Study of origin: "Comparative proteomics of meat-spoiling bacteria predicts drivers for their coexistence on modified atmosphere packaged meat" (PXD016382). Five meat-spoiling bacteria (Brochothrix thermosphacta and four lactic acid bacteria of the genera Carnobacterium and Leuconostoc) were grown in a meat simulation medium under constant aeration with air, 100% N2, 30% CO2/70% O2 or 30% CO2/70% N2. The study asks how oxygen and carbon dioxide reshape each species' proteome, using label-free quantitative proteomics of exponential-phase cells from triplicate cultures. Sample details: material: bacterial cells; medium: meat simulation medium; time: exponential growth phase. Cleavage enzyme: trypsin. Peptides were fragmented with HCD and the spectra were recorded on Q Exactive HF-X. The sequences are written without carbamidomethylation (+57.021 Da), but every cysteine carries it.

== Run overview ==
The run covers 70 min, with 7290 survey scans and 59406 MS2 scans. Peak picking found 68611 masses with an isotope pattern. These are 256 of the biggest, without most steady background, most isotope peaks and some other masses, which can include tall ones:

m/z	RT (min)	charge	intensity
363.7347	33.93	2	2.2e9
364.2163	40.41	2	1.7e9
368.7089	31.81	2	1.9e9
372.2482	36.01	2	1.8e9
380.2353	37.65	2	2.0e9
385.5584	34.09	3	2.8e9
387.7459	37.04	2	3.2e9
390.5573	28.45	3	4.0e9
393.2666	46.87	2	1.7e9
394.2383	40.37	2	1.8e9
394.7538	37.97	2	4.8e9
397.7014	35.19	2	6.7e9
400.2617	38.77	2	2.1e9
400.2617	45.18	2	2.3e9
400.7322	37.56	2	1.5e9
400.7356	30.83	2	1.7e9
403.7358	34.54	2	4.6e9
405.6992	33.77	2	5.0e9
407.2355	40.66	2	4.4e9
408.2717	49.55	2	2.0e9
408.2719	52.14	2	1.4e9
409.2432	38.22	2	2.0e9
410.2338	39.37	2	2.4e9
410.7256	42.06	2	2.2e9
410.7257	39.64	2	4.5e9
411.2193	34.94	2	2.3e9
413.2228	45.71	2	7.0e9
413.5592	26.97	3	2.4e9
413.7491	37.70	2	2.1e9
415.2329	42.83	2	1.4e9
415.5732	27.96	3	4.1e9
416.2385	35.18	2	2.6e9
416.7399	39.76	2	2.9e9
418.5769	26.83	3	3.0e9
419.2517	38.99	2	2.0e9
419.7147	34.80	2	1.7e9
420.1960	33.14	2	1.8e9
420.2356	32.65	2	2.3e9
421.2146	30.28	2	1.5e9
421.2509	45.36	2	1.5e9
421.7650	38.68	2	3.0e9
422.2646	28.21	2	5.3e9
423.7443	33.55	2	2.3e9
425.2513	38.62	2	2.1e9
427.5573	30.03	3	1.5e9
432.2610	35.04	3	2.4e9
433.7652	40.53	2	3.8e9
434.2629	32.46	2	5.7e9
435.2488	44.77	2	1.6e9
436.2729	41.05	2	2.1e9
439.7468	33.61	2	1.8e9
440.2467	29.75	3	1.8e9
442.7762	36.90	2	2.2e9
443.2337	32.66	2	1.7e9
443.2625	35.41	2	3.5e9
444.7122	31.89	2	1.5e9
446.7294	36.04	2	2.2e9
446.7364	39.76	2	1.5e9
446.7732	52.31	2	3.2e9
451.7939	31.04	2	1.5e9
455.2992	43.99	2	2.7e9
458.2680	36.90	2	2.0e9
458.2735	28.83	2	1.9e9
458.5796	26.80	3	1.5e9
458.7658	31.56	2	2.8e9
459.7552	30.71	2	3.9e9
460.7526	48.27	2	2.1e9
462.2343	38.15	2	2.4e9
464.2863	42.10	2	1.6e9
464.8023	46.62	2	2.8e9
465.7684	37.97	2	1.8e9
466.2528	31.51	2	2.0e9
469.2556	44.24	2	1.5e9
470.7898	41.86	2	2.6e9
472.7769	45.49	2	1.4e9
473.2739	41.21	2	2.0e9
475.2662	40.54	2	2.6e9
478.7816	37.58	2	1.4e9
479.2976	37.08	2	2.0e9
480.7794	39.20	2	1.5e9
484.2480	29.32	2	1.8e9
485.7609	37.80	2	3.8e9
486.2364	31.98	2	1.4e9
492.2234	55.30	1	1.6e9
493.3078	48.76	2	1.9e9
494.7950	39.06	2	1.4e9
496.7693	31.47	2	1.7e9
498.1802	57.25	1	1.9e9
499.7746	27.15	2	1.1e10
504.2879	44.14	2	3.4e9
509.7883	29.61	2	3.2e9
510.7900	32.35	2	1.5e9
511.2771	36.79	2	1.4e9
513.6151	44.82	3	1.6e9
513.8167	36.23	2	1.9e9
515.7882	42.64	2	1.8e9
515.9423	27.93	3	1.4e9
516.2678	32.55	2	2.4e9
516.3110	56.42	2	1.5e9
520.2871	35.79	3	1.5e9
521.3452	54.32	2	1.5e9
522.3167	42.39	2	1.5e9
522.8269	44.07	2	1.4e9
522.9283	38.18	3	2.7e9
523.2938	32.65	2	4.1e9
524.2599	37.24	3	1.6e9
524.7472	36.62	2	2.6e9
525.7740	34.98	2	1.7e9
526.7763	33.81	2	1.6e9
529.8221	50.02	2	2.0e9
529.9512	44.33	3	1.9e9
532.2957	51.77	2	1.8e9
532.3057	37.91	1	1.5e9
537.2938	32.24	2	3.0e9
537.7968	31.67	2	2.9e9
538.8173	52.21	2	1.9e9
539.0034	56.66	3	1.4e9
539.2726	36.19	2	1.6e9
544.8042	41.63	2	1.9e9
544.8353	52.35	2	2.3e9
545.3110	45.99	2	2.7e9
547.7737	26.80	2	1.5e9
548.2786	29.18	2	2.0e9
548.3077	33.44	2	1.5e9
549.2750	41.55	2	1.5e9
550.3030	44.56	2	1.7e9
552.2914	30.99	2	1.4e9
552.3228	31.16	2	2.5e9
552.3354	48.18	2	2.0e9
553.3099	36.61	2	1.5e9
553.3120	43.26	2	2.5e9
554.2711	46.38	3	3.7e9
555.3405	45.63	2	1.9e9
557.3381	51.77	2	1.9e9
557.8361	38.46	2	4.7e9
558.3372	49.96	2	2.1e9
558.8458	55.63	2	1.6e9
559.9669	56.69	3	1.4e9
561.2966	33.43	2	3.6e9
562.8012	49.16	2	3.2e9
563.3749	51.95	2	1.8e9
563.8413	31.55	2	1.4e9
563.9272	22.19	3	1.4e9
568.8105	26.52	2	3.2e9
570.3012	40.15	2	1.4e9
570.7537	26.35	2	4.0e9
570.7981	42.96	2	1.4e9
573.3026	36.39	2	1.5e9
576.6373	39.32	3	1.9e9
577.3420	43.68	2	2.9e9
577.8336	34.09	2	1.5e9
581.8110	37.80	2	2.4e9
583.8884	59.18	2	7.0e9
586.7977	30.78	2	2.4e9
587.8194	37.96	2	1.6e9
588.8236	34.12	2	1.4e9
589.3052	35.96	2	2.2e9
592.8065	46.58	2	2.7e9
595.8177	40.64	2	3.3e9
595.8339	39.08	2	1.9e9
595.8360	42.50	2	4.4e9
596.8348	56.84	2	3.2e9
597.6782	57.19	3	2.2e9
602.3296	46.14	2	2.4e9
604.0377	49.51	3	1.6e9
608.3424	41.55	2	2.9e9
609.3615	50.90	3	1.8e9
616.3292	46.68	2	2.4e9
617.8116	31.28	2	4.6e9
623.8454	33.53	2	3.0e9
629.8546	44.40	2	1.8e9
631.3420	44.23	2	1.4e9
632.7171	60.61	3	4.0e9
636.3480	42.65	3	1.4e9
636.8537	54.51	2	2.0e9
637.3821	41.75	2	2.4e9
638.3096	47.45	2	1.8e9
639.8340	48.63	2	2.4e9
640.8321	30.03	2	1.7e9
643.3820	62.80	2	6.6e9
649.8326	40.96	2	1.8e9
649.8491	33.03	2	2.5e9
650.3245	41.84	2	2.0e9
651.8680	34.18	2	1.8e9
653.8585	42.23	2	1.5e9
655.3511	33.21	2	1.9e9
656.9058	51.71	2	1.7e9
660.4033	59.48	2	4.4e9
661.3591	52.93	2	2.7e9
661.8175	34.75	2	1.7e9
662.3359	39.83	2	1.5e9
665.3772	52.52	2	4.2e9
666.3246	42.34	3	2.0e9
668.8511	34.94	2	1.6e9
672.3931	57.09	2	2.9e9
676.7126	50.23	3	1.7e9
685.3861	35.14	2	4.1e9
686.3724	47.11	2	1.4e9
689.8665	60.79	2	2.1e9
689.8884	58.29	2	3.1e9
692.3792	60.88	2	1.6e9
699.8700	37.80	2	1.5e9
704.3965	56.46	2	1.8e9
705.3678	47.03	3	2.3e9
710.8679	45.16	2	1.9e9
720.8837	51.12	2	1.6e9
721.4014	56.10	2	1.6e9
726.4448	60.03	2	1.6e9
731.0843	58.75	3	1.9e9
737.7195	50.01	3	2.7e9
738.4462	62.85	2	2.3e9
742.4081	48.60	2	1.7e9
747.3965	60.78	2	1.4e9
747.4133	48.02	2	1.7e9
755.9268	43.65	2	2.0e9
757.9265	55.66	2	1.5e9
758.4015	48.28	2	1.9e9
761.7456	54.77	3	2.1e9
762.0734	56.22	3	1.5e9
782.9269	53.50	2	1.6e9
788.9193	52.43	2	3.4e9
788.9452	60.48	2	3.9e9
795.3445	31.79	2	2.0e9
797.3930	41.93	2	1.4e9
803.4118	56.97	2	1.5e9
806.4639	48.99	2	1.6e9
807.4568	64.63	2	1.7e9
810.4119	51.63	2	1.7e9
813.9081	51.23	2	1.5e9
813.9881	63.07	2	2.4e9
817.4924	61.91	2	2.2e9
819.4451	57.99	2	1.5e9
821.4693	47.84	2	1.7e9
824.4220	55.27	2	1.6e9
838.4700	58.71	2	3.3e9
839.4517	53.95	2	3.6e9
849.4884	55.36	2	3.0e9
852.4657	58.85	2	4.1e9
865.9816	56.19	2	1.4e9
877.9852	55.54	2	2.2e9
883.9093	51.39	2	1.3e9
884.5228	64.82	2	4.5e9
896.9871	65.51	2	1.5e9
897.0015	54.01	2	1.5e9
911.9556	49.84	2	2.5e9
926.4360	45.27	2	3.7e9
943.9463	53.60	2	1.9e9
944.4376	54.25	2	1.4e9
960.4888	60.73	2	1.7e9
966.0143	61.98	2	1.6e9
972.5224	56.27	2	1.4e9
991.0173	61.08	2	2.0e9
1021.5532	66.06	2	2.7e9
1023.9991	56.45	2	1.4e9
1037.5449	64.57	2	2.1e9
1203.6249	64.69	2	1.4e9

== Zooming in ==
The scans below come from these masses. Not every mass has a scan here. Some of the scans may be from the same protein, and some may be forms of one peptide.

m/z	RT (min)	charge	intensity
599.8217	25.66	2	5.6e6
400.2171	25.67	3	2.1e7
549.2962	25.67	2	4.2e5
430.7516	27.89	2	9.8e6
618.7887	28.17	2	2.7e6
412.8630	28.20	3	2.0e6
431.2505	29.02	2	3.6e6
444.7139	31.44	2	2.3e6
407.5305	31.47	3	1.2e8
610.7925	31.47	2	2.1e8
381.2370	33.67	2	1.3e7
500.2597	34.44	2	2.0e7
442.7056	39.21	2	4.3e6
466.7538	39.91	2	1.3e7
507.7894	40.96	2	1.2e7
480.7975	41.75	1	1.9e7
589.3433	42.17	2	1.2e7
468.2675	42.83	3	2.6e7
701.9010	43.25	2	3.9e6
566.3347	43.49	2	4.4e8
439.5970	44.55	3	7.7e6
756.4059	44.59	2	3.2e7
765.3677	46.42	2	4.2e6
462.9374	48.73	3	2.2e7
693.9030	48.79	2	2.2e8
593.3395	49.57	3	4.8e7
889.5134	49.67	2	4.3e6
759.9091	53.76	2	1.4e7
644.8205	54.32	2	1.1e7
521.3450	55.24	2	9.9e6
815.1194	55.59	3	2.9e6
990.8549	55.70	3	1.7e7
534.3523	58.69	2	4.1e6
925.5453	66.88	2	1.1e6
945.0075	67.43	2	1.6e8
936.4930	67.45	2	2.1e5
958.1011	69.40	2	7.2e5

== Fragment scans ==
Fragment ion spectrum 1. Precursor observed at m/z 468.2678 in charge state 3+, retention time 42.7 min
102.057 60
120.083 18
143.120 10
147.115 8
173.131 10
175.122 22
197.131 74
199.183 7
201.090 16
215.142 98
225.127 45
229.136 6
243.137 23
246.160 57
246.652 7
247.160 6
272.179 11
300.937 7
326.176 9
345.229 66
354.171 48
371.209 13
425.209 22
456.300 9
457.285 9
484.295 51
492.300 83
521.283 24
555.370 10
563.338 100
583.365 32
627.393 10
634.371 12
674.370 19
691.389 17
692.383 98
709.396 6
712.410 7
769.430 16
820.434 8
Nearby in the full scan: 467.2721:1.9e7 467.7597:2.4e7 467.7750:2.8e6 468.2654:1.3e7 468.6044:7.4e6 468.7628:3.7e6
Explained peaks:
ion	m/z
y1	147.115
y4	521.283
y5	634.371
y6	691.389
y7	820.434
b3	371.209
b4	484.295
b5	583.365
b6	712.410
b7	769.430
y4-CH4SO	457.285
y6-CH4SO	627.393
y6-NH3	674.370
a4	456.300
a5	555.370
Imm-E	102.057
Call: DRVIVEGINM[+15.9949]IK [99%]
Protein: Large ribosomal subunit protein uL24 (rplX, A0A1D2JVC5)
Another precursor seems to contribute: ELEAFVAR (2+), giving y1 175.122, b2 243.137, y2 246.160, y3 345.229, y4 492.300, y5 563.338, y6 692.383

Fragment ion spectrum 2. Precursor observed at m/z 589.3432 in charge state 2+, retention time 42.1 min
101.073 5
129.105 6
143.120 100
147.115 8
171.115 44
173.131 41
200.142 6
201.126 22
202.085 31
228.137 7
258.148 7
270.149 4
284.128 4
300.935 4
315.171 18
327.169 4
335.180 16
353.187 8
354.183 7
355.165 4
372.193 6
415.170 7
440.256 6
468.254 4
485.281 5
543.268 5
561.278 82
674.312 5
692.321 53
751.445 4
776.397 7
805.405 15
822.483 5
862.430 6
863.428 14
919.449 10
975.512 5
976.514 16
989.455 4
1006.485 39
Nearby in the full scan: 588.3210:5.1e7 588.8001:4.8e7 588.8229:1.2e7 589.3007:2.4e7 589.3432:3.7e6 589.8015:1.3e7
Explained peaks:
ion	m/z
y1	147.115
y6	751.445
y7	822.483
b2	228.137
a2	200.142
Call: LNQATNYLIK [90%]
Protein: MurR/RpiR family transcriptional regulator (CNY62_00735, A0A1D2LS21)

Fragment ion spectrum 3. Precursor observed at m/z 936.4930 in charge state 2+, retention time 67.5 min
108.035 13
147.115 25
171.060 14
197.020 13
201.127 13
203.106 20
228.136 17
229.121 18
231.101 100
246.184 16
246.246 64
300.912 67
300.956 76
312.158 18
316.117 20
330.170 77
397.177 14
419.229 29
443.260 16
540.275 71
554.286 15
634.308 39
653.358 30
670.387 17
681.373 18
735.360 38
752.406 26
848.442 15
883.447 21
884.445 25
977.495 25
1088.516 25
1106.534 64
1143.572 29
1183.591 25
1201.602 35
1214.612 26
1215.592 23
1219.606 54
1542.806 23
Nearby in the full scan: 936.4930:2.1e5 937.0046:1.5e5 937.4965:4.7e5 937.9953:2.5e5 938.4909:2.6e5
Explained peaks:
ion	m/z
y1	147.115
y2	246.184
y6	634.308
y7	735.360
y8	848.442
y9	977.495
y10	1106.534
y11	1219.606
y14	1542.806
b2	231.101
b3	330.170
b4	443.260
b5	540.275
b6	653.358
y10-H2O	1088.516
y11-H2O	1201.602
b3-H2O	312.158
a2	203.106
internal EV-CO	201.127
internal EV	229.121
Call: TEVLN[-17.0265]ILEELTGSDEVK [75%]; else something else [25%]
Protein: D-alanyl carrier protein (dltC, A0A1D2LEP9), if the peptide is right

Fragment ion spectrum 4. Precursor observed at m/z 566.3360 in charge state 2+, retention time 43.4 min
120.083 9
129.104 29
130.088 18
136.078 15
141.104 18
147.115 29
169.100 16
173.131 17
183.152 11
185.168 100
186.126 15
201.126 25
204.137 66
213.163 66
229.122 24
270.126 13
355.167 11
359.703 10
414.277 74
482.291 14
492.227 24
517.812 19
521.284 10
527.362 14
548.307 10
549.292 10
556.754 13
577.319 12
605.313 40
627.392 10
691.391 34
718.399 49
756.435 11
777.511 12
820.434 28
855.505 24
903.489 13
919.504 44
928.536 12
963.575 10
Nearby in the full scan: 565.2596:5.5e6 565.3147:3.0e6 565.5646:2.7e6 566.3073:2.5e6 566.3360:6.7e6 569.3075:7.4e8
Compared with scan 1, this peptide measures about 271.12 Da lighter. Shared peaks include scan 1's y1, y4, y6 and y7.
Explained peaks:
ion	m/z
y1	147.115
y4	521.284
y6	691.391
y7	820.434
y8	919.504
b2	213.163
y1-H2O	129.104
y1-NH3	130.088
y6-CH4SO	627.392
y7-CH4SO	756.435
y8-CH4SO	855.505
a2	185.168
Call: VIVEGINM[+15.9949]IK [99%]
Protein: Large ribosomal subunit protein uL24 (rplX, A0A1D2JVC5)

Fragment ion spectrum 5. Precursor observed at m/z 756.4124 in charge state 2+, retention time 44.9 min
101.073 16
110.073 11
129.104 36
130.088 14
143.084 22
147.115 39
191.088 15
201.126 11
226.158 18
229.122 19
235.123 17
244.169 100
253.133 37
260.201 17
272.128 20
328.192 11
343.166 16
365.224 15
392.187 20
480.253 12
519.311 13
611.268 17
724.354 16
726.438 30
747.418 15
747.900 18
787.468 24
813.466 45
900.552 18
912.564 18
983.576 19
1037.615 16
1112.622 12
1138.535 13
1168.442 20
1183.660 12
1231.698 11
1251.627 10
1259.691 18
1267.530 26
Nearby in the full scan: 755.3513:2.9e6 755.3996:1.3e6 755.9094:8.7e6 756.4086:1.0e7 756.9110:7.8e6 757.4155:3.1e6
Explained peaks: none made
Call: unassigned

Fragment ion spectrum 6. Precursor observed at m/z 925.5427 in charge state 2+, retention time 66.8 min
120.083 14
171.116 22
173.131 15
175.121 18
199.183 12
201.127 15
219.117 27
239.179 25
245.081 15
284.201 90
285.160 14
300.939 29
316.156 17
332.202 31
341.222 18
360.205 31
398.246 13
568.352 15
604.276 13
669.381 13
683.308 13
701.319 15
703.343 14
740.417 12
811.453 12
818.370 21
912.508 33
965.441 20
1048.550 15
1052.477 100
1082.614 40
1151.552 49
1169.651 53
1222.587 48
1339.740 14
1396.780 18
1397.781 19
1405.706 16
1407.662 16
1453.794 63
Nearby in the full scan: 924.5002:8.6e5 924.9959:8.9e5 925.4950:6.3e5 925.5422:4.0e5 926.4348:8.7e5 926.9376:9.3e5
Explained peaks:
ion	m/z
y1	175.121
y5	669.381
y6	740.417
y7	811.453
y8	912.508
y10	1082.614
y11	1169.651
y13	1339.740
y14	1396.780
y15	1453.794
b2	171.116
b3	284.201
b7	568.352
internal AF	219.117
internal IGGG	285.160
internal IIGG	341.222
Imm-F	120.083
y14 isotope	1397.781
Call: VAIIGGGLSGLTAAFYLAR [99%]
Protein: Coproporphyrinogen III oxidase (hemG, A0A1D2L3L6)
Another precursor seems to contribute: SLDEGQAVSFDVEDGQR (2+), giving b2 201.127, b3 316.156, y3 360.205, y5 604.276, b7 701.319, y6 703.343, y7 818.370, y8 965.441, y9 1052.477, y10 1151.552, y11 1222.587, y13 1407.662

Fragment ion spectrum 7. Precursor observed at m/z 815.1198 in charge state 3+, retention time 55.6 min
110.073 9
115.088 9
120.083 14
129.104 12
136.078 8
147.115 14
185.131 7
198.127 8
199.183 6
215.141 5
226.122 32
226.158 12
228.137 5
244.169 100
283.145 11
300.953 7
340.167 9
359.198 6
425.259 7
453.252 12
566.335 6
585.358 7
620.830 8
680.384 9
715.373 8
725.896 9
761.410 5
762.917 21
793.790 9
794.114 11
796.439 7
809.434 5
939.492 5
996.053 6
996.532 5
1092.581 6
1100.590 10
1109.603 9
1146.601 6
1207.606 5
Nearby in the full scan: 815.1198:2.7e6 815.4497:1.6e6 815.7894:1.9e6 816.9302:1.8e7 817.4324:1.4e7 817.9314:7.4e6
Explained peaks:
ion	m/z
y1	147.115
y2	244.169
y3	359.198
y5	585.358
y11^2	620.830
y13^2	725.896
y14^2	761.410
y17^2	939.492
y18^2	996.053
y21^2	1109.603
b2	226.122
b3	283.145
b4	340.167
b5	453.252
b6	566.335
b7	680.384
b21^2	1100.590
y1-H2O	129.104
y2-H2O	226.158
a2	198.127
a5	425.259
prec-NH3^3	809.434
internal AL	185.131
internal LN	228.137
Imm-H	110.073
Call: PQGGILNIEAPIHM[+15.9949]SNVALLDPK [98%]
Protein: Large ribosomal subunit protein uL24 (rplX, A0A1D2JVC5)

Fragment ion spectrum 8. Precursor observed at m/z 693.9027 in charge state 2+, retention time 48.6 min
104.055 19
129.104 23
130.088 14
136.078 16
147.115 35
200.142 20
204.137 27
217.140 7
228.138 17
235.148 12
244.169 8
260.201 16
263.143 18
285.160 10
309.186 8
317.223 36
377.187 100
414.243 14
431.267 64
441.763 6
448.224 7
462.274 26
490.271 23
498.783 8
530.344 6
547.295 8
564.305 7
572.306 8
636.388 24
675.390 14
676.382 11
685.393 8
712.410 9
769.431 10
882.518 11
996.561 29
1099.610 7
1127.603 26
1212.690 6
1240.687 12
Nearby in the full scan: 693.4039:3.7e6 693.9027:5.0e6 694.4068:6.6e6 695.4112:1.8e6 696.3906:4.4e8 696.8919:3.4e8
Compared with scan 1, the neutral mass is about 15.99 Da lighter. Shared peaks include scan 1's b6, b7 and y1. Moved by the same mass: scan 1's y6 to 675.390.
Explained peaks:
ion	m/z
y1	147.115
y2	260.201
y6	675.390
y11^2	636.388
b6	712.410
b7	769.431
b8	882.518
b8^2	441.763
b9	996.561
b9^2	498.783
b10	1127.603
b10^2	564.305
b11	1240.687
y1-H2O	129.104
y1-NH3	130.088
b9-NH3^2	490.271
a10	1099.610
a11	1212.690
prec-NH3^2	685.393
internal GIN	285.160
Imm-M	104.055
Call: DRVIVEGINMIK [99%]
Protein: Large ribosomal subunit protein uL24 (rplX, A0A1D2JVC5)

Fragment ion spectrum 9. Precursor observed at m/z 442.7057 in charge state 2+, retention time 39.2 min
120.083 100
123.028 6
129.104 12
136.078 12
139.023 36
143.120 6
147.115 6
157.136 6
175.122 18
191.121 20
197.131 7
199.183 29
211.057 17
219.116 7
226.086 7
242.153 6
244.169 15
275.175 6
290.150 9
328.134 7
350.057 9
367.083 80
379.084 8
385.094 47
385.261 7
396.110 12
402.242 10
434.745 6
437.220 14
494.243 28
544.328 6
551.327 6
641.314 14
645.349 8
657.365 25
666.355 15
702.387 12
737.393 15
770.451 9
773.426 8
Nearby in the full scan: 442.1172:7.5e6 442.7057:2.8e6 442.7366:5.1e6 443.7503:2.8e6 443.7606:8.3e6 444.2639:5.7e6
Explained peaks:
ion	m/z
y1	175.122
y2	290.150
y3	437.220
y4	494.243
y5	641.314
b2-H2O	226.086
Imm-F	120.083
Call: ENFGFDR [99%]
Protein: Putative pre-16S rRNA nuclease (rsmF, A0A1D2KAB7)

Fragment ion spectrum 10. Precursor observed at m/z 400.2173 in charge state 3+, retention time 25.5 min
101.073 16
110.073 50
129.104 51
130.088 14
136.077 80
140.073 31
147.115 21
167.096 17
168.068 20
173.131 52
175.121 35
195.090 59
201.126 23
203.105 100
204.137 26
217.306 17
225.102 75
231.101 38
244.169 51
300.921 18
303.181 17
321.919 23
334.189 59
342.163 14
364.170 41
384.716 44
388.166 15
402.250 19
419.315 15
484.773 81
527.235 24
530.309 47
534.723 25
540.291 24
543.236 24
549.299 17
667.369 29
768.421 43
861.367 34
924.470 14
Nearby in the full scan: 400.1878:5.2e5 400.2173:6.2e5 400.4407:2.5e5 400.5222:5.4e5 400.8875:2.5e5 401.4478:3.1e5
Explained peaks:
ion	m/z
y1	175.121
y2	303.181
y3	402.250
y4	530.309
y5	667.369
y5^2	334.189
y6	768.421
y6^2	384.716
y8^2	484.773
y9^2	549.299
b2	231.101
y9-H2O^2	540.291
a2	203.105
internal SL-CO	173.131
internal SL	201.126
Imm-Q	101.073
Imm-H	110.073
Call: TESLTHQVQR [99%]
Protein: MurR/RpiR family transcriptional regulator (CNY62_00735, A0A1D2LS21)

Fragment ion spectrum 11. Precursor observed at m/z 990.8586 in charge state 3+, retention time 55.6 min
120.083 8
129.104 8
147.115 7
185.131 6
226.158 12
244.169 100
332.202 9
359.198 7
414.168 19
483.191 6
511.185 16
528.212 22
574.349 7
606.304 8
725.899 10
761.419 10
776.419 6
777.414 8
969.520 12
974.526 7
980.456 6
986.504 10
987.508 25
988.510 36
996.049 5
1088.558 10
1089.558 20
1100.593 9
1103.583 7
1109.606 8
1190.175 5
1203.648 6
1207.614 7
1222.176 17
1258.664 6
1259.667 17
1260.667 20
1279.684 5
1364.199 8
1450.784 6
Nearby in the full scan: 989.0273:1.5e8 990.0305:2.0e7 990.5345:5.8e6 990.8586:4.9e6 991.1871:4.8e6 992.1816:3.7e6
Against scan 7, the neutral mass is about 527.22 Da heavier. Recurring here: scan 7's y1, y2, y3, y13^2, y14^2, y18^2 and y21^2. Moved by the same mass, divided by the ion's charge: that scan's b5 to 980.456 (b10 here), b21^2 to 1364.199 (b26^2 here).
Explained peaks:
ion	m/z
y1	147.115
y2	244.169
y3	359.198
y10	1103.583
y13	1450.784
y13^2	725.899
y14^2	761.419
y18^2	996.049
y21^2	1109.606
y23^2	1222.176
b4	414.168
b5	528.212
b10	980.456
b26^2	1364.199
y1-H2O	129.104
y2-H2O	226.158
y23-CH4SO^2	1190.175
b5-NH3	511.185
prec-CH4SO^3	969.520
internal AL	185.131
Call: PSNDNPQGGILNIEAPIHM[+15.9949]SNVALLDPK [90%]
Protein: Large ribosomal subunit protein uL24 (rplX, A0A1D2JVC5)

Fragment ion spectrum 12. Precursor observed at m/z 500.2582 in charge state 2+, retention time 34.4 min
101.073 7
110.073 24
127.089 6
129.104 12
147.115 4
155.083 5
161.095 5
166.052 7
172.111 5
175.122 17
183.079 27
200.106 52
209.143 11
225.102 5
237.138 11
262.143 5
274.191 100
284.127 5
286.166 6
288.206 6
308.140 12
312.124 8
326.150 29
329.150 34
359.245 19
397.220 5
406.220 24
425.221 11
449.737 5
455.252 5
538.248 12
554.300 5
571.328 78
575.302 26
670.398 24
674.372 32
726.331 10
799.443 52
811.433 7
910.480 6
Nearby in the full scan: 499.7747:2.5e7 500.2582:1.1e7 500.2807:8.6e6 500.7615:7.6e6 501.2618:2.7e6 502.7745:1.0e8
Explained peaks:
ion	m/z
y1	175.122
y2	274.191
y4	575.302
y5	674.372
y6	811.433
y6^2	406.220
y7^2	449.737
b3	326.150
b4	425.221
b6	726.331
b3-H2O	308.140
a2	161.095
internal HV-CO	209.143
internal SH	225.102
internal HV	237.138
internal HVWD	538.248
Imm-H	110.073
Call: TSHVWDVR [90%]
Protein: Thioesterase (CNY62_08680, A0A291C1C5)
Another precursor seems to contribute: AQEVPDAIR (2+), giving b2 200.106, y2 288.206, b3 329.150, y3 359.245, y5 571.328, y6 670.398, y7 799.443

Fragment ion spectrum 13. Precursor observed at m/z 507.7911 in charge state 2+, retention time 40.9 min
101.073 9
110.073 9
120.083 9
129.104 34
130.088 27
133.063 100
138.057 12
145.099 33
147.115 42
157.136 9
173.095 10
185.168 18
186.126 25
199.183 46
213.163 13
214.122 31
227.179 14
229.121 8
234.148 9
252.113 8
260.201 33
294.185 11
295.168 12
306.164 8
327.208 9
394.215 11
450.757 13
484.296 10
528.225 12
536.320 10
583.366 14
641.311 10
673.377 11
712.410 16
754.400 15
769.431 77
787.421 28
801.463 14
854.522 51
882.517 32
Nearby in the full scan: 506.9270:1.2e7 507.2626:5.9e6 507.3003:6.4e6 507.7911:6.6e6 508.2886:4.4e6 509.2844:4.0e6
Compared with scan 8, the neutral mass is about 372.22 Da lighter. The peaks in common include that scan's b6, b7 and b8.
Explained peaks:
ion	m/z
y1	133.063
b4	484.296
b5	583.366
b6	712.410
b7	769.431
b8	882.517
y2-NH3	229.121
a8	854.522
Call: DRVIVEGIN [99%]
Protein: Large ribosomal subunit protein uL24 (rplX, A0A1D2JVC5)

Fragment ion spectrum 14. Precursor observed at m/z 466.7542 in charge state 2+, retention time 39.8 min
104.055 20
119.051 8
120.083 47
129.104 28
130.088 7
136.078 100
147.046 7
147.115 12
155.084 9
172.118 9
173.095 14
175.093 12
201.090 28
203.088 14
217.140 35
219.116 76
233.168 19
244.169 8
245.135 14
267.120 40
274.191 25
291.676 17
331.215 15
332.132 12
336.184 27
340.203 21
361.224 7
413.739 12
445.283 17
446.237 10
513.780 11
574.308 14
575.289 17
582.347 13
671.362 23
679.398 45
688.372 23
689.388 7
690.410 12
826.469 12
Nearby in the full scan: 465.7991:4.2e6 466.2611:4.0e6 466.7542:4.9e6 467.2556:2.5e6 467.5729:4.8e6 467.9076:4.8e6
Explained peaks:
ion	m/z
y2	274.191
y5	575.289
y6	688.372
b2	245.135
a2	217.140
Imm-M	104.055
Call: MLIEGDVR [98%]
Protein: Putative pre-16S rRNA nuclease (rsmF, A0A1D2KAB7)

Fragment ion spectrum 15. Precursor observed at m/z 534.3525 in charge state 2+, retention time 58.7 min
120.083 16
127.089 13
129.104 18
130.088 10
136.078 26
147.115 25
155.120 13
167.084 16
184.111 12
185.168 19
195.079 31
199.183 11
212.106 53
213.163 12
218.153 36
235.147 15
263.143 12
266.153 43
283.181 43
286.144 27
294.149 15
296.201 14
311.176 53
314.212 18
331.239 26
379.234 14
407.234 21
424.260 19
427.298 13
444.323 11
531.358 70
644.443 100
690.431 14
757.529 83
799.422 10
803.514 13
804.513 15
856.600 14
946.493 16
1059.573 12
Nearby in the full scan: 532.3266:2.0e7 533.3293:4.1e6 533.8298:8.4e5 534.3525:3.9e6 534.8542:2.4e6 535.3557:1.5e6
Explained peaks:
ion	m/z
y1	147.115
y2	218.153
y3	331.239
y4	444.323
y5	531.358
y6	644.443
y7	757.529
y8	856.600
b2	212.106
b3	311.176
b4	424.260
y1-H2O	129.104
y1-NH3	130.088
y3-NH3	314.212
y4-NH3	427.298
b2-NH3	195.079
b3-NH3	294.149
b4-NH3	407.234
a1	127.089
a2	184.111
a3	283.181
internal VI-CO	185.168
internal VI	213.163
Call: [+26.0157]-QGVILSIIAK [75%]; else something else [25%]
Protein: Large ribosomal subunit protein uL24 (rplX, A0A1D2JVC5), if the peptide is right

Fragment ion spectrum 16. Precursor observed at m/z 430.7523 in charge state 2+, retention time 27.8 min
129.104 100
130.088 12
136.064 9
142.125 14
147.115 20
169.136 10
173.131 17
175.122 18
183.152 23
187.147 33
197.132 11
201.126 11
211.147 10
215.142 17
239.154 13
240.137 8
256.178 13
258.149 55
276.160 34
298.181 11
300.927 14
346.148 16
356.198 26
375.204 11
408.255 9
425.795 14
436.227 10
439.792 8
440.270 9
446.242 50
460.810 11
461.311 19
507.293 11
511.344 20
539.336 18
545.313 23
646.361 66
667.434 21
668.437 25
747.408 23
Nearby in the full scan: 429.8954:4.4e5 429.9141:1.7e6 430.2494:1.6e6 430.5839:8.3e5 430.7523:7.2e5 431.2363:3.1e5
Explained peaks:
ion	m/z
y1	175.122
y3	375.204
y4	446.242
y5	545.313
y6	646.361
y7	747.408
b2	215.142
b2-H2O	197.132
b3-H2O	298.181
a2	187.147
Call: LTTVAAER [98%]
Protein: Putative pre-16S rRNA nuclease (rsmF, A0A1D2KAB7)

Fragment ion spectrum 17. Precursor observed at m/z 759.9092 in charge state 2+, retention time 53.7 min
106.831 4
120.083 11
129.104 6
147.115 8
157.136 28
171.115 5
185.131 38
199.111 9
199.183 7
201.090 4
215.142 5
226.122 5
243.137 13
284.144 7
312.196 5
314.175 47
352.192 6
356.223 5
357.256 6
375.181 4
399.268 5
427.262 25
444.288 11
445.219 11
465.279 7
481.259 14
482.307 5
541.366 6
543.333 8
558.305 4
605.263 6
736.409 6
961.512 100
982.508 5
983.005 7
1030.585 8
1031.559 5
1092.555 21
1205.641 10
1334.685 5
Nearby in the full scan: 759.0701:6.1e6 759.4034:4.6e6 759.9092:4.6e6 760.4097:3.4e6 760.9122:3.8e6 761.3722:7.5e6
Explained peaks:
ion	m/z
y1	147.115
y3	357.256
y4	444.288
y8	961.512
y8^2	481.259
y9	1092.555
y10	1205.641
y11	1334.685
b2	185.131
b3	314.175
b4	427.262
b5	558.305
y1-H2O	129.104
a2	157.136
a4	399.268
internal LE-CO	215.142
internal PQ	226.122
internal LE	243.137
internal LEL	356.223
internal PQYES	605.263
Call: ALELMPQYESPLK [99%]
Protein: Coproporphyrinogen III oxidase (hemG, A0A1D2L3L6)

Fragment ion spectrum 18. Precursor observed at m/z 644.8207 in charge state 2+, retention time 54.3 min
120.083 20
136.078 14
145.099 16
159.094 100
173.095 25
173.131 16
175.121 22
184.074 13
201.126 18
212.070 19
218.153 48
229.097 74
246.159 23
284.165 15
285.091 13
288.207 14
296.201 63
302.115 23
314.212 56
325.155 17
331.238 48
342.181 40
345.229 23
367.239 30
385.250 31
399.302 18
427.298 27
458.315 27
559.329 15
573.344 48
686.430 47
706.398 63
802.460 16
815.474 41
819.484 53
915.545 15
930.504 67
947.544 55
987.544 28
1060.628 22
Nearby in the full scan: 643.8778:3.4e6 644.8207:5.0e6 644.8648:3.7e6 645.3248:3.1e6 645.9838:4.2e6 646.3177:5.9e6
Explained peaks:
ion	m/z
y1	175.121
y2	246.159
y3	345.229
y4	458.315
y5	573.344
y6	686.430
y7	815.474
y8	930.504
Imm-W	159.094
Call: GDWDELDIVAR [99%]
Protein: MurR/RpiR family transcriptional regulator (CNY62_00735, A0A1D2LS21)
Another precursor seems to contribute: NNLQIFIEAAR (2+), giving b2 229.097, b3 342.181, y5 559.329, y6 706.398, y7 819.484, y8 947.544, y9 1060.628

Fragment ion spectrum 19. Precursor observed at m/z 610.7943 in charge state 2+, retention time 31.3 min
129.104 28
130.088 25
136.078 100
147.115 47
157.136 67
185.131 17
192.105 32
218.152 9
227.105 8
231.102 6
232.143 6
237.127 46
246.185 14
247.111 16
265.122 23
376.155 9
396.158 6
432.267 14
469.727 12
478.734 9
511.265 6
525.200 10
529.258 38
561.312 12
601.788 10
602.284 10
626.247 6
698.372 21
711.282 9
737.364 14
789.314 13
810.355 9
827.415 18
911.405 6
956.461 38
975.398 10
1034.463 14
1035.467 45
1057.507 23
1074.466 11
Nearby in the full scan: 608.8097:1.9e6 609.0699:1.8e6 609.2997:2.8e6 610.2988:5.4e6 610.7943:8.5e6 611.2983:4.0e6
Explained peaks:
ion	m/z
y1	147.115
y2	246.185
y3	432.267
y4	561.312
y5	698.372
y6	827.415
y7	956.461
y7^2	478.734
y8	1057.507
y8^2	529.258
b2	265.122
b6	789.314
b7	975.398
b8	1074.466
y1-H2O	129.104
y1-NH3	130.088
y7-H2O^2	469.727
b2-H2O	247.111
b3-H2O	376.155
a2	237.127
prec-H2O^2	601.788
prec-NH3^2	602.284
internal TE	231.102
internal EEH	396.158
internal EEHE	525.200
Imm-Y	136.078
Call: YTEEHEWVK [99%]
Protein: Glycine cleavage system H protein (gcvH, A0A1D2LX22)

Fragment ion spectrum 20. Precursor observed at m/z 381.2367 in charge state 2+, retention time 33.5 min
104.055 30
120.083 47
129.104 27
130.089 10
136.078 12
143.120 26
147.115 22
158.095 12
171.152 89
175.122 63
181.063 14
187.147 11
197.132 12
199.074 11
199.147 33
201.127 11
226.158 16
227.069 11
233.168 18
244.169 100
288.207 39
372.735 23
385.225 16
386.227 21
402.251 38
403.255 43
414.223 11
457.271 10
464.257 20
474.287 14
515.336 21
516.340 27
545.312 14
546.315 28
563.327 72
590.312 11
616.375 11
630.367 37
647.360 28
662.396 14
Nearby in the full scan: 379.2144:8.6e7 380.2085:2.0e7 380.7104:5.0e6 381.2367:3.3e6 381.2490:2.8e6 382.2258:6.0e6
Explained peaks:
ion	m/z
y1	147.115
y2	244.169
y4	464.257
y5	563.327
y6	662.396
b2	199.147
y1-H2O	129.104
y1-NH3	130.089
y2-H2O	226.158
a2	171.152
Imm-Y	136.078
Call: VVVGYPK [99%]
Protein: Putative pre-16S rRNA nuclease (rsmF, A0A1D2KAB7)

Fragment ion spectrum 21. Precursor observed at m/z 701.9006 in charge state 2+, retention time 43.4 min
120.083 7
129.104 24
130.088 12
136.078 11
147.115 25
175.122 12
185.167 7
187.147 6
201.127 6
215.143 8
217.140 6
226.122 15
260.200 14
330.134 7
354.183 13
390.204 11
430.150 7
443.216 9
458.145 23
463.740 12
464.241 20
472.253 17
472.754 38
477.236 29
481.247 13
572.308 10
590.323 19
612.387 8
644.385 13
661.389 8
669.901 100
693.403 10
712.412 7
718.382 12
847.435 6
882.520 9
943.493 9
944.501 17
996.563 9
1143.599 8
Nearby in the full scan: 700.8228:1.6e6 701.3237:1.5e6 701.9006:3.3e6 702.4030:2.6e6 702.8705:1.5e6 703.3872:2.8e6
Against scan 8, this peptide measures about 16.00 Da heavier. The peaks in common include that scan's b6, b8, b9, y1 and y2. Moved by the same mass, divided by the ion's charge: scan 8's b10 to 1143.599, b10^2 to 572.308, y11^2 to 644.385.
Explained peaks:
ion	m/z
y1	147.115
y2	260.200
y11^2	644.385
b6	712.412
b8	882.520
b9	996.563
b10	1143.599
b10^2	572.308
y1-H2O	129.104
y1-NH3	130.088
y11-CH4SO^2	612.387
b3-NH3	354.183
prec-CH4SO^2	669.901
Call: DRVIVEGINM[+15.9949]IK [98%]
Protein: Large ribosomal subunit protein uL24 (rplX, A0A1D2JVC5)

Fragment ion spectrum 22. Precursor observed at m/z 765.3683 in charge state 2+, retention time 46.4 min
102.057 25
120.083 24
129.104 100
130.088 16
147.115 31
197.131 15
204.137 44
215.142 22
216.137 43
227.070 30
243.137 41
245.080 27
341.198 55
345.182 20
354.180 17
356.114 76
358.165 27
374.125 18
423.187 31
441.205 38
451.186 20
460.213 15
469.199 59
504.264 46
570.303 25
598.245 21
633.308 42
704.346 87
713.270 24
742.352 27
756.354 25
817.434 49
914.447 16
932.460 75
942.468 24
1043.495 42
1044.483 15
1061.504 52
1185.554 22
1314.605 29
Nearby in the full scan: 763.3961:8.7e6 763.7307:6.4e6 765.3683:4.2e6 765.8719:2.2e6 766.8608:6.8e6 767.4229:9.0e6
Explained peaks:
ion	m/z
y1	147.115
y4	570.303
y6	742.352
y8	942.468
y10	1185.554
y11	1314.605
b2	216.137
b3	345.182
b4	460.213
y1-H2O	129.104
y1-NH3	130.088
Imm-E	102.057
Imm-F	120.083
Call: SKEDQSLGDFFEK [99%]
Protein: Coproporphyrinogen III oxidase (hemG, A0A1D2L3L6)

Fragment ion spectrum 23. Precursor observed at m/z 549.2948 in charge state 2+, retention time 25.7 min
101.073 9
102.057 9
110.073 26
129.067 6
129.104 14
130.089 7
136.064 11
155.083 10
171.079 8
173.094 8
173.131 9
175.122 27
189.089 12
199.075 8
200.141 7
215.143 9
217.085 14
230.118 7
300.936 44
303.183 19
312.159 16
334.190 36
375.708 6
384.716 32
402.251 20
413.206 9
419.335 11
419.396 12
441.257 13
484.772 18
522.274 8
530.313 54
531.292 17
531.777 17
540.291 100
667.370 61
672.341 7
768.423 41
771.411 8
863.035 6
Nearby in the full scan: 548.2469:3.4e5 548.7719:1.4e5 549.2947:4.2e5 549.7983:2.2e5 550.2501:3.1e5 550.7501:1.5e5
Against scan 10, this peptide measures about 101.06 Da lighter. The two peak together, so the shorter may have broken off the longer in the ion source. Recurring here: that scan's y2, y3, y4, y5, y5^2, y6, y6^2 and y8^2.
Explained peaks:
ion	m/z
y1	175.122
y2	303.183
y3	402.251
y4	530.313
y5	667.370
y5^2	334.190
y6	768.423
y6^2	384.716
y7^2	441.257
y8^2	484.772
b2	217.085
y6-H2O^2	375.708
b2-H2O	199.075
b3-H2O	312.159
b4-H2O	413.206
a1	102.057
a2	189.089
prec-H2O^2	540.291
internal LT	215.143
Imm-Q	101.073
Imm-H	110.073
Call: ESLTHQVQR [99%]
Protein: MurR/RpiR family transcriptional regulator (CNY62_00735, A0A1D2LS21)

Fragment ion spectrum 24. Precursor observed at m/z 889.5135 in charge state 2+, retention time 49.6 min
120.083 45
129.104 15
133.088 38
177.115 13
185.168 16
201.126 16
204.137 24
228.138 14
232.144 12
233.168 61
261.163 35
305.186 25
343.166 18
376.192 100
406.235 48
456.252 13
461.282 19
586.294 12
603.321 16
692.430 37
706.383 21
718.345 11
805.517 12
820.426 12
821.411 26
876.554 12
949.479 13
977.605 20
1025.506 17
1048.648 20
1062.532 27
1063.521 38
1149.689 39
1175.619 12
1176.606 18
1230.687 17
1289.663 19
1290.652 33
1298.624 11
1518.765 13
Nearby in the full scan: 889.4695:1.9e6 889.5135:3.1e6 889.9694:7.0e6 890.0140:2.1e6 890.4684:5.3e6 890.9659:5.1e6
Explained peaks:
ion	m/z
y2	232.144
y6	692.430
y7	805.517
y8	876.554
y9	977.605
y10	1048.648
y11	1149.689
Call: AVNTGSVTATALPIHIGR [90%]
Protein: Thioesterase (CNY62_08680, A0A291C1C5)
Another precursor seems to contribute: FIDINLNQNSNVTTGK (2+), giving y2 204.137, b2 261.163, y3 305.186, b3 376.192, y4 406.235, b5 603.321, y7 706.383, y8 820.426, y10 1062.532, y11 1175.619, y12 1289.663

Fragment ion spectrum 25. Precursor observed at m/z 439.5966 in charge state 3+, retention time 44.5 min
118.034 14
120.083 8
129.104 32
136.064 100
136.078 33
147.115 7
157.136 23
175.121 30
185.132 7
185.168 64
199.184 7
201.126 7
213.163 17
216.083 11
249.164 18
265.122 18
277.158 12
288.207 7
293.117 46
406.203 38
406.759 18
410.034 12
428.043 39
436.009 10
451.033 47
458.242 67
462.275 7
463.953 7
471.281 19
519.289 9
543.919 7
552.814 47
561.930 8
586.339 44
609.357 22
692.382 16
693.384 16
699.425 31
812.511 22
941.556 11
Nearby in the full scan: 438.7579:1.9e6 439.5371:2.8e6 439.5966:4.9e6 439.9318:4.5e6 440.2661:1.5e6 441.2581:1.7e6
Explained peaks:
ion	m/z
y1	175.121
y4	458.242
y5	586.339
y6	699.425
y7	812.511
y7^2	406.759
y8	941.556
y8^2	471.281
y9^2	552.814
y10^2	609.357
b2	213.163
y8-H2O^2	462.275
a2	185.168
internal LY-CO	249.164
internal YE-CO	265.122
internal LY	277.158
internal YE	293.117
internal LYE	406.203
internal LYEL	519.289
Imm-Y	136.078
Call: VLYELIKPADR [99%]
Protein: Coproporphyrinogen III oxidase (hemG, A0A1D2L3L6)

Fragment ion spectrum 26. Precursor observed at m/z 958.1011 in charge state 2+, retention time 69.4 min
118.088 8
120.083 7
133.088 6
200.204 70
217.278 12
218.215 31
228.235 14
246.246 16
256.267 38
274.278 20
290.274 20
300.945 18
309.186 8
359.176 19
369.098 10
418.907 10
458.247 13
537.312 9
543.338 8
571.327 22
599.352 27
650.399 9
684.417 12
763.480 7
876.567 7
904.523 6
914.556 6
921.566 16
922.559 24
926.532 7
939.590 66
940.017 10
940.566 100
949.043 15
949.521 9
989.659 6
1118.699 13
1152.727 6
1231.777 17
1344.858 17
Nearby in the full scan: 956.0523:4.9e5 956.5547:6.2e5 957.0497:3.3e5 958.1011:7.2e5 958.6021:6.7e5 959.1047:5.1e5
Explained peaks:
ion	m/z
y4	537.312
y5	650.399
y6	763.480
y7	876.567
y8	989.659
y9	1118.699
y10	1231.777
y11	1344.858
b5	571.327
b6	684.417
b8	926.532
b10	1152.727
a5	543.338
Imm-F	120.083
Call: IPFNVLLELLILNYLK [99%]
Protein: MurR/RpiR family transcriptional regulator (CNY62_00735, A0A1D2LS21)

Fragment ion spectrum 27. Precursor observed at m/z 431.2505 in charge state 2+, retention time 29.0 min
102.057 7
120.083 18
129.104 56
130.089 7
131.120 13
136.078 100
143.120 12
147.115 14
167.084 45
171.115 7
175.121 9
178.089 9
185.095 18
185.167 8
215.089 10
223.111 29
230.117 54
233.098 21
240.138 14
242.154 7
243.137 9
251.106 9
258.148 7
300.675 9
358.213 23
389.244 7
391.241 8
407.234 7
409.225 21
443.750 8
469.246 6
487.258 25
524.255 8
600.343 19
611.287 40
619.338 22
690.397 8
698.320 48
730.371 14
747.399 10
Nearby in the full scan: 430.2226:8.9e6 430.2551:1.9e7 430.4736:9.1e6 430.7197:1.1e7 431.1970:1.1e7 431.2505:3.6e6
Explained peaks:
ion	m/z
y1	147.115
y3	389.244
y5	619.338
y6	747.399
b2	242.154
y1-H2O	129.104
y1-NH3	130.089
y2-H2O	258.148
y6-NH3	730.371
Imm-E	102.057
Call: IQTEIEK picked at isotope +1 [85%]; else something else [15%]
Protein: MurR/RpiR family transcriptional regulator (CNY62_00735, A0A1D2LS21)

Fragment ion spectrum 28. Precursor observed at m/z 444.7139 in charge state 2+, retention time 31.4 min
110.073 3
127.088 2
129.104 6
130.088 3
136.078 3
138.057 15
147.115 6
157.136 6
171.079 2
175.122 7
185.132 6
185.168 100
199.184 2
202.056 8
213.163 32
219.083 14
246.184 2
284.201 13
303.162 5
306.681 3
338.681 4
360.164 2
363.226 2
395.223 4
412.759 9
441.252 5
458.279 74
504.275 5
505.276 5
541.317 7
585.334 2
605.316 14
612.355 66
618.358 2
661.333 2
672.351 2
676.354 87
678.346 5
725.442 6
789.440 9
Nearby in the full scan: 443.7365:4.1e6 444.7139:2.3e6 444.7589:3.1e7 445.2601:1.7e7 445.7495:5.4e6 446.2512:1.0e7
Explained peaks:
ion	m/z
y1	147.115
y1-NH3	130.088
Imm-Y	136.078
Call: TDYQSFK [60%]; else something else [40%]
Protein: Glycine cleavage system H protein (gcvH, A0A1D2LX22), if the peptide is right

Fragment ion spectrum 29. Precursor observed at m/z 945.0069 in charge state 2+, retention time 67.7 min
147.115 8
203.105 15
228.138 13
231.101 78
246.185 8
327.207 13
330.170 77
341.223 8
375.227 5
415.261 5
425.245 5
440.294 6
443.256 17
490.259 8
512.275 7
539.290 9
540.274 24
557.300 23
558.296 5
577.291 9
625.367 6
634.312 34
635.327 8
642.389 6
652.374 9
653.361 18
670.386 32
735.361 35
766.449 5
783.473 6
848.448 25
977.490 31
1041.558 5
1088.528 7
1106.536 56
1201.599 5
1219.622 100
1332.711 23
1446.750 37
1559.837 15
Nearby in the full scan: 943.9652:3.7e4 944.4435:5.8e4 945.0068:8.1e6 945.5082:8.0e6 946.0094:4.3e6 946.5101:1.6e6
Explained peaks:
ion	m/z
y1	147.115
y2	246.185
y3	375.227
y4	490.259
y5	577.291
y6	634.312
y7	735.361
y8	848.448
y9	977.490
y10	1106.536
y11	1219.622
y12	1332.711
y13	1446.750
y14	1559.837
b2	231.101
b3	330.170
b4	443.256
b5	557.300
b6	670.386
b7	783.473
b9	1041.558
y10-H2O	1088.528
b4-H2O	425.245
b5-H2O	539.290
b5-NH3	540.274
b6-H2O	652.374
b6-NH3	653.361
b7-NH3	766.449
a2	203.105
a4	415.261
a6	642.389
internal LN	228.138
internal VLN	327.207
internal LNI	341.223
internal VLNI	440.294
Call: TEVLNILEELTGSDEVK [99%]
Protein: D-alanyl carrier protein (dltC, A0A1D2LEP9)

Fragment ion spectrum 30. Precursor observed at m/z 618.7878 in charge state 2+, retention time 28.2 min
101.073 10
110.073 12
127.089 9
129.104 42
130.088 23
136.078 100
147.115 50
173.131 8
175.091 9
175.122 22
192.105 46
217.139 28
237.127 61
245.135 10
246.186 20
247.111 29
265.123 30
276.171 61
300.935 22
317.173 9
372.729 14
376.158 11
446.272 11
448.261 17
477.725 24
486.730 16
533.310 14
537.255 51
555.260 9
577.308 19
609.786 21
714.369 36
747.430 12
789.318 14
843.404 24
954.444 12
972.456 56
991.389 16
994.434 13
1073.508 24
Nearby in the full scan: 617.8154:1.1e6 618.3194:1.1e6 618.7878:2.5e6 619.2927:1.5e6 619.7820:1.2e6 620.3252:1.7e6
Compared with scan 19, this peptide measures about 15.99 Da heavier. Recurring here: that scan's b2, b6, y1 and y2. Shifted by that mass: that scan's b7 to 991.389, y3 to 448.261, y4 to 577.308, y5 to 714.369, y6 to 843.404.
Explained peaks:
ion	m/z
y1	147.115
y2	246.186
y3	448.261
y4	577.308
y5	714.369
y6	843.404
y7	972.456
y7^2	486.730
y8	1073.508
y8^2	537.255
b2	265.123
b6	789.318
b7	991.389
y1-H2O	129.104
y1-NH3	130.088
y7-H2O	954.444
y7-H2O^2	477.725
b2-H2O	247.111
b3-H2O	376.158
a2	237.127
prec-H2O^2	609.786
Imm-H	110.073
Imm-Y	136.078
Call: YTEEHEW[+15.9949]VK [90%]
Protein: Glycine cleavage system H protein (gcvH, A0A1D2LX22)

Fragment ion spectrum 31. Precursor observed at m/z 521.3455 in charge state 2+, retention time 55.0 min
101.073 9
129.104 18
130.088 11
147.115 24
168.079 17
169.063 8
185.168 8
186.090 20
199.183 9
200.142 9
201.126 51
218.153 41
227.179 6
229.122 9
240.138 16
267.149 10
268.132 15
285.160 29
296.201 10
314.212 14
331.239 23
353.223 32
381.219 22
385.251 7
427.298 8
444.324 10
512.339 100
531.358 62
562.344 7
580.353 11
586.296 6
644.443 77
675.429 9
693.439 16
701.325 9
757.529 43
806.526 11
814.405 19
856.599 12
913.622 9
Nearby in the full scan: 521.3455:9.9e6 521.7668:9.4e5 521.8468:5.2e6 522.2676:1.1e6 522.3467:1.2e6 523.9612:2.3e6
Explained peaks:
ion	m/z
y1	147.115
y2	218.153
y3	331.239
y4	444.324
y5	531.358
y6	644.443
y7	757.529
y8	856.599
y9	913.622
b2	186.090
b3	285.160
y1-H2O	129.104
y1-NH3	130.088
y2-H2O	200.142
y2-NH3	201.126
y3-NH3	314.212
y4-NH3	427.298
b2-H2O	168.079
b2-NH3	169.063
b3-H2O	267.149
b3-NH3	268.132
b4-NH3	381.219
b6-H2O	580.353
b7-H2O	693.439
b8-H2O	806.526
a1	101.073
prec-H2O^2	512.339
internal IL-CO	199.183
internal IL	227.179
internal SIIA	385.251
Call: QGVILSIIAK [99%]
Protein: Large ribosomal subunit protein uL24 (rplX, A0A1D2JVC5)

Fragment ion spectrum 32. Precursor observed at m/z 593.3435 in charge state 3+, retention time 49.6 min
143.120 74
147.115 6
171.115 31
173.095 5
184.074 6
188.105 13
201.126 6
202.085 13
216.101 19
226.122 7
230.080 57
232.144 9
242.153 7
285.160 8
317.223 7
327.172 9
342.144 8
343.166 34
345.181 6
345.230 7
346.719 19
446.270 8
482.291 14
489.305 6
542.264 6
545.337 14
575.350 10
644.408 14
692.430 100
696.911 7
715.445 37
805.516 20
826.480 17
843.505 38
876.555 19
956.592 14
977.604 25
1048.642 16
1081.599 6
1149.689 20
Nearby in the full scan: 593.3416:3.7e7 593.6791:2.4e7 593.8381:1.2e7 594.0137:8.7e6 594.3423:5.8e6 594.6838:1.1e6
The same neutral mass as scan 24, at another charge and at about the same time. The peaks in common include scan 24's y2, y6, y7, y8, y9, y10 and y11.
Explained peaks:
ion	m/z
y2	232.144
y3	345.230
y4	482.291
y6	692.430
y6^2	346.719
y7	805.516
y8	876.555
y9	977.604
y9^2	489.305
y10	1048.642
y11	1149.689
y11^2	575.350
y14^2	696.911
b2	171.115
b3	285.160
a2	143.120
internal TA	173.095
internal NT-CO	188.105
internal VT	201.126
internal NT	216.101
internal TGSV	345.181
Call: AVNTGSVTATALPIHIGR [99%]
Protein: Thioesterase (CNY62_08680, A0A291C1C5)

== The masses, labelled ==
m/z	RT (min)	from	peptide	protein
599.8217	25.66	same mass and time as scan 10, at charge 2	TESLTHQVQR	MurR/RpiR family transcriptional regulator (A0A1D2LS21)
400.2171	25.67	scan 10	TESLTHQVQR	MurR/RpiR family transcriptional regulator (A0A1D2LS21)
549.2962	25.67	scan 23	ESLTHQVQR	MurR/RpiR family transcriptional regulator (A0A1D2LS21)
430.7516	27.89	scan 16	LTTVAAER	rsmF
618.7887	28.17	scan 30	YTEEHEW[+15.9949]VK	gcvH
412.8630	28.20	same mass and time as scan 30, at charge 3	YTEEHEW[+15.9949]VK	gcvH
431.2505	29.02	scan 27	IQTEIEK picked at isotope +1	MurR/RpiR family transcriptional regulator (A0A1D2LS21)
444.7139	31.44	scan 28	TDYQSFK (uncertain)	gcvH, if the peptide is right
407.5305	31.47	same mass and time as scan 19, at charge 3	YTEEHEWVK	gcvH
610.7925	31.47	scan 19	YTEEHEWVK	gcvH
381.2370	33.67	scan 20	VVVGYPK	rsmF
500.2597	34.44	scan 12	TSHVWDVR	Thioesterase (A0A291C1C5)
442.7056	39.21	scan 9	ENFGFDR	rsmF
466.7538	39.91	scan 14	MLIEGDVR	rsmF
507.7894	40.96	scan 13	DRVIVEGIN	rplX
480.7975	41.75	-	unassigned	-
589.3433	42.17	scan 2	LNQATNYLIK	MurR/RpiR family transcriptional regulator (A0A1D2LS21)
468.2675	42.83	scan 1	DRVIVEGINM[+15.9949]IK	rplX
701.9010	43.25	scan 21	DRVIVEGINM[+15.9949]IK	rplX
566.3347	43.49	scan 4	VIVEGINM[+15.9949]IK	rplX
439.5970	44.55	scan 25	VLYELIKPADR	hemG
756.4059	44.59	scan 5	unassigned	-
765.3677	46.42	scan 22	SKEDQSLGDFFEK	hemG
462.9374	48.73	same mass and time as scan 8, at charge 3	DRVIVEGINMIK	rplX
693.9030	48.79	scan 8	DRVIVEGINMIK	rplX
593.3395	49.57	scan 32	AVNTGSVTATALPIHIGR	Thioesterase (A0A291C1C5)
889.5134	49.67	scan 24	AVNTGSVTATALPIHIGR	Thioesterase (A0A291C1C5)
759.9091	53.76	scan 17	ALELMPQYESPLK	hemG
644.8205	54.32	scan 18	GDWDELDIVAR	MurR/RpiR family transcriptional regulator (A0A1D2LS21)
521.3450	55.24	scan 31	QGVILSIIAK	rplX
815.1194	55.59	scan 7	PQGGILNIEAPIHM[+15.9949]SNVALLDPK	rplX
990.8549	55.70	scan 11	PSNDNPQGGILNIEAPIHM[+15.9949]SNVALLDPK	rplX
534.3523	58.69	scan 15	[+26.0157]-QGVILSIIAK (uncertain)	rplX, if the peptide is right
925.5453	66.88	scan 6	VAIIGGGLSGLTAAFYLAR	hemG
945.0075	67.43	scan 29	TEVLNILEELTGSDEVK	dltC
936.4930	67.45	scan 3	TEVLN[-17.0265]ILEELTGSDEVK (uncertain)	dltC, if the peptide is right
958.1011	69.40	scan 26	IPFNVLLELLILNYLK	MurR/RpiR family transcriptional regulator (A0A1D2LS21)

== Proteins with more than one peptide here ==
- Scans 1, 4, 7, 8, 11, 13, 21 and 31: 6 peptides of Large ribosomal subunit protein uL24 (rplX, A0A1D2JVC5). These scans cover residues 20-29, 31-42 and 47-74 of its 102 residues. Scan 15 may belong here too.
- Scans 2, 10, 18, 23, 26 and 27: 6 peptides of MurR/RpiR family transcriptional regulator (CNY62_00735, A0A1D2LS21). These scans cover residues 88-104, 114-123, 157-167 and 238-253 of its 259 residues.
- Scans 6, 17, 22 and 25: 4 peptides of Coproporphyrinogen III oxidase (hemG, A0A1D2L3L6). These scans cover residues 4-22, 127-150 and 279-291 of its 451 residues.
- Scans 9, 14, 16 and 20: 4 peptides of Putative pre-16S rRNA nuclease (rsmF, A0A1D2KAB7). These scans cover residues 38-44, 57-63 and 98-113 of its 138 residues.
- Scans 12, 24 and 32: 2 peptides of Thioesterase (CNY62_08680, A0A291C1C5). These scans cover residues 77-102 of its 125 residues.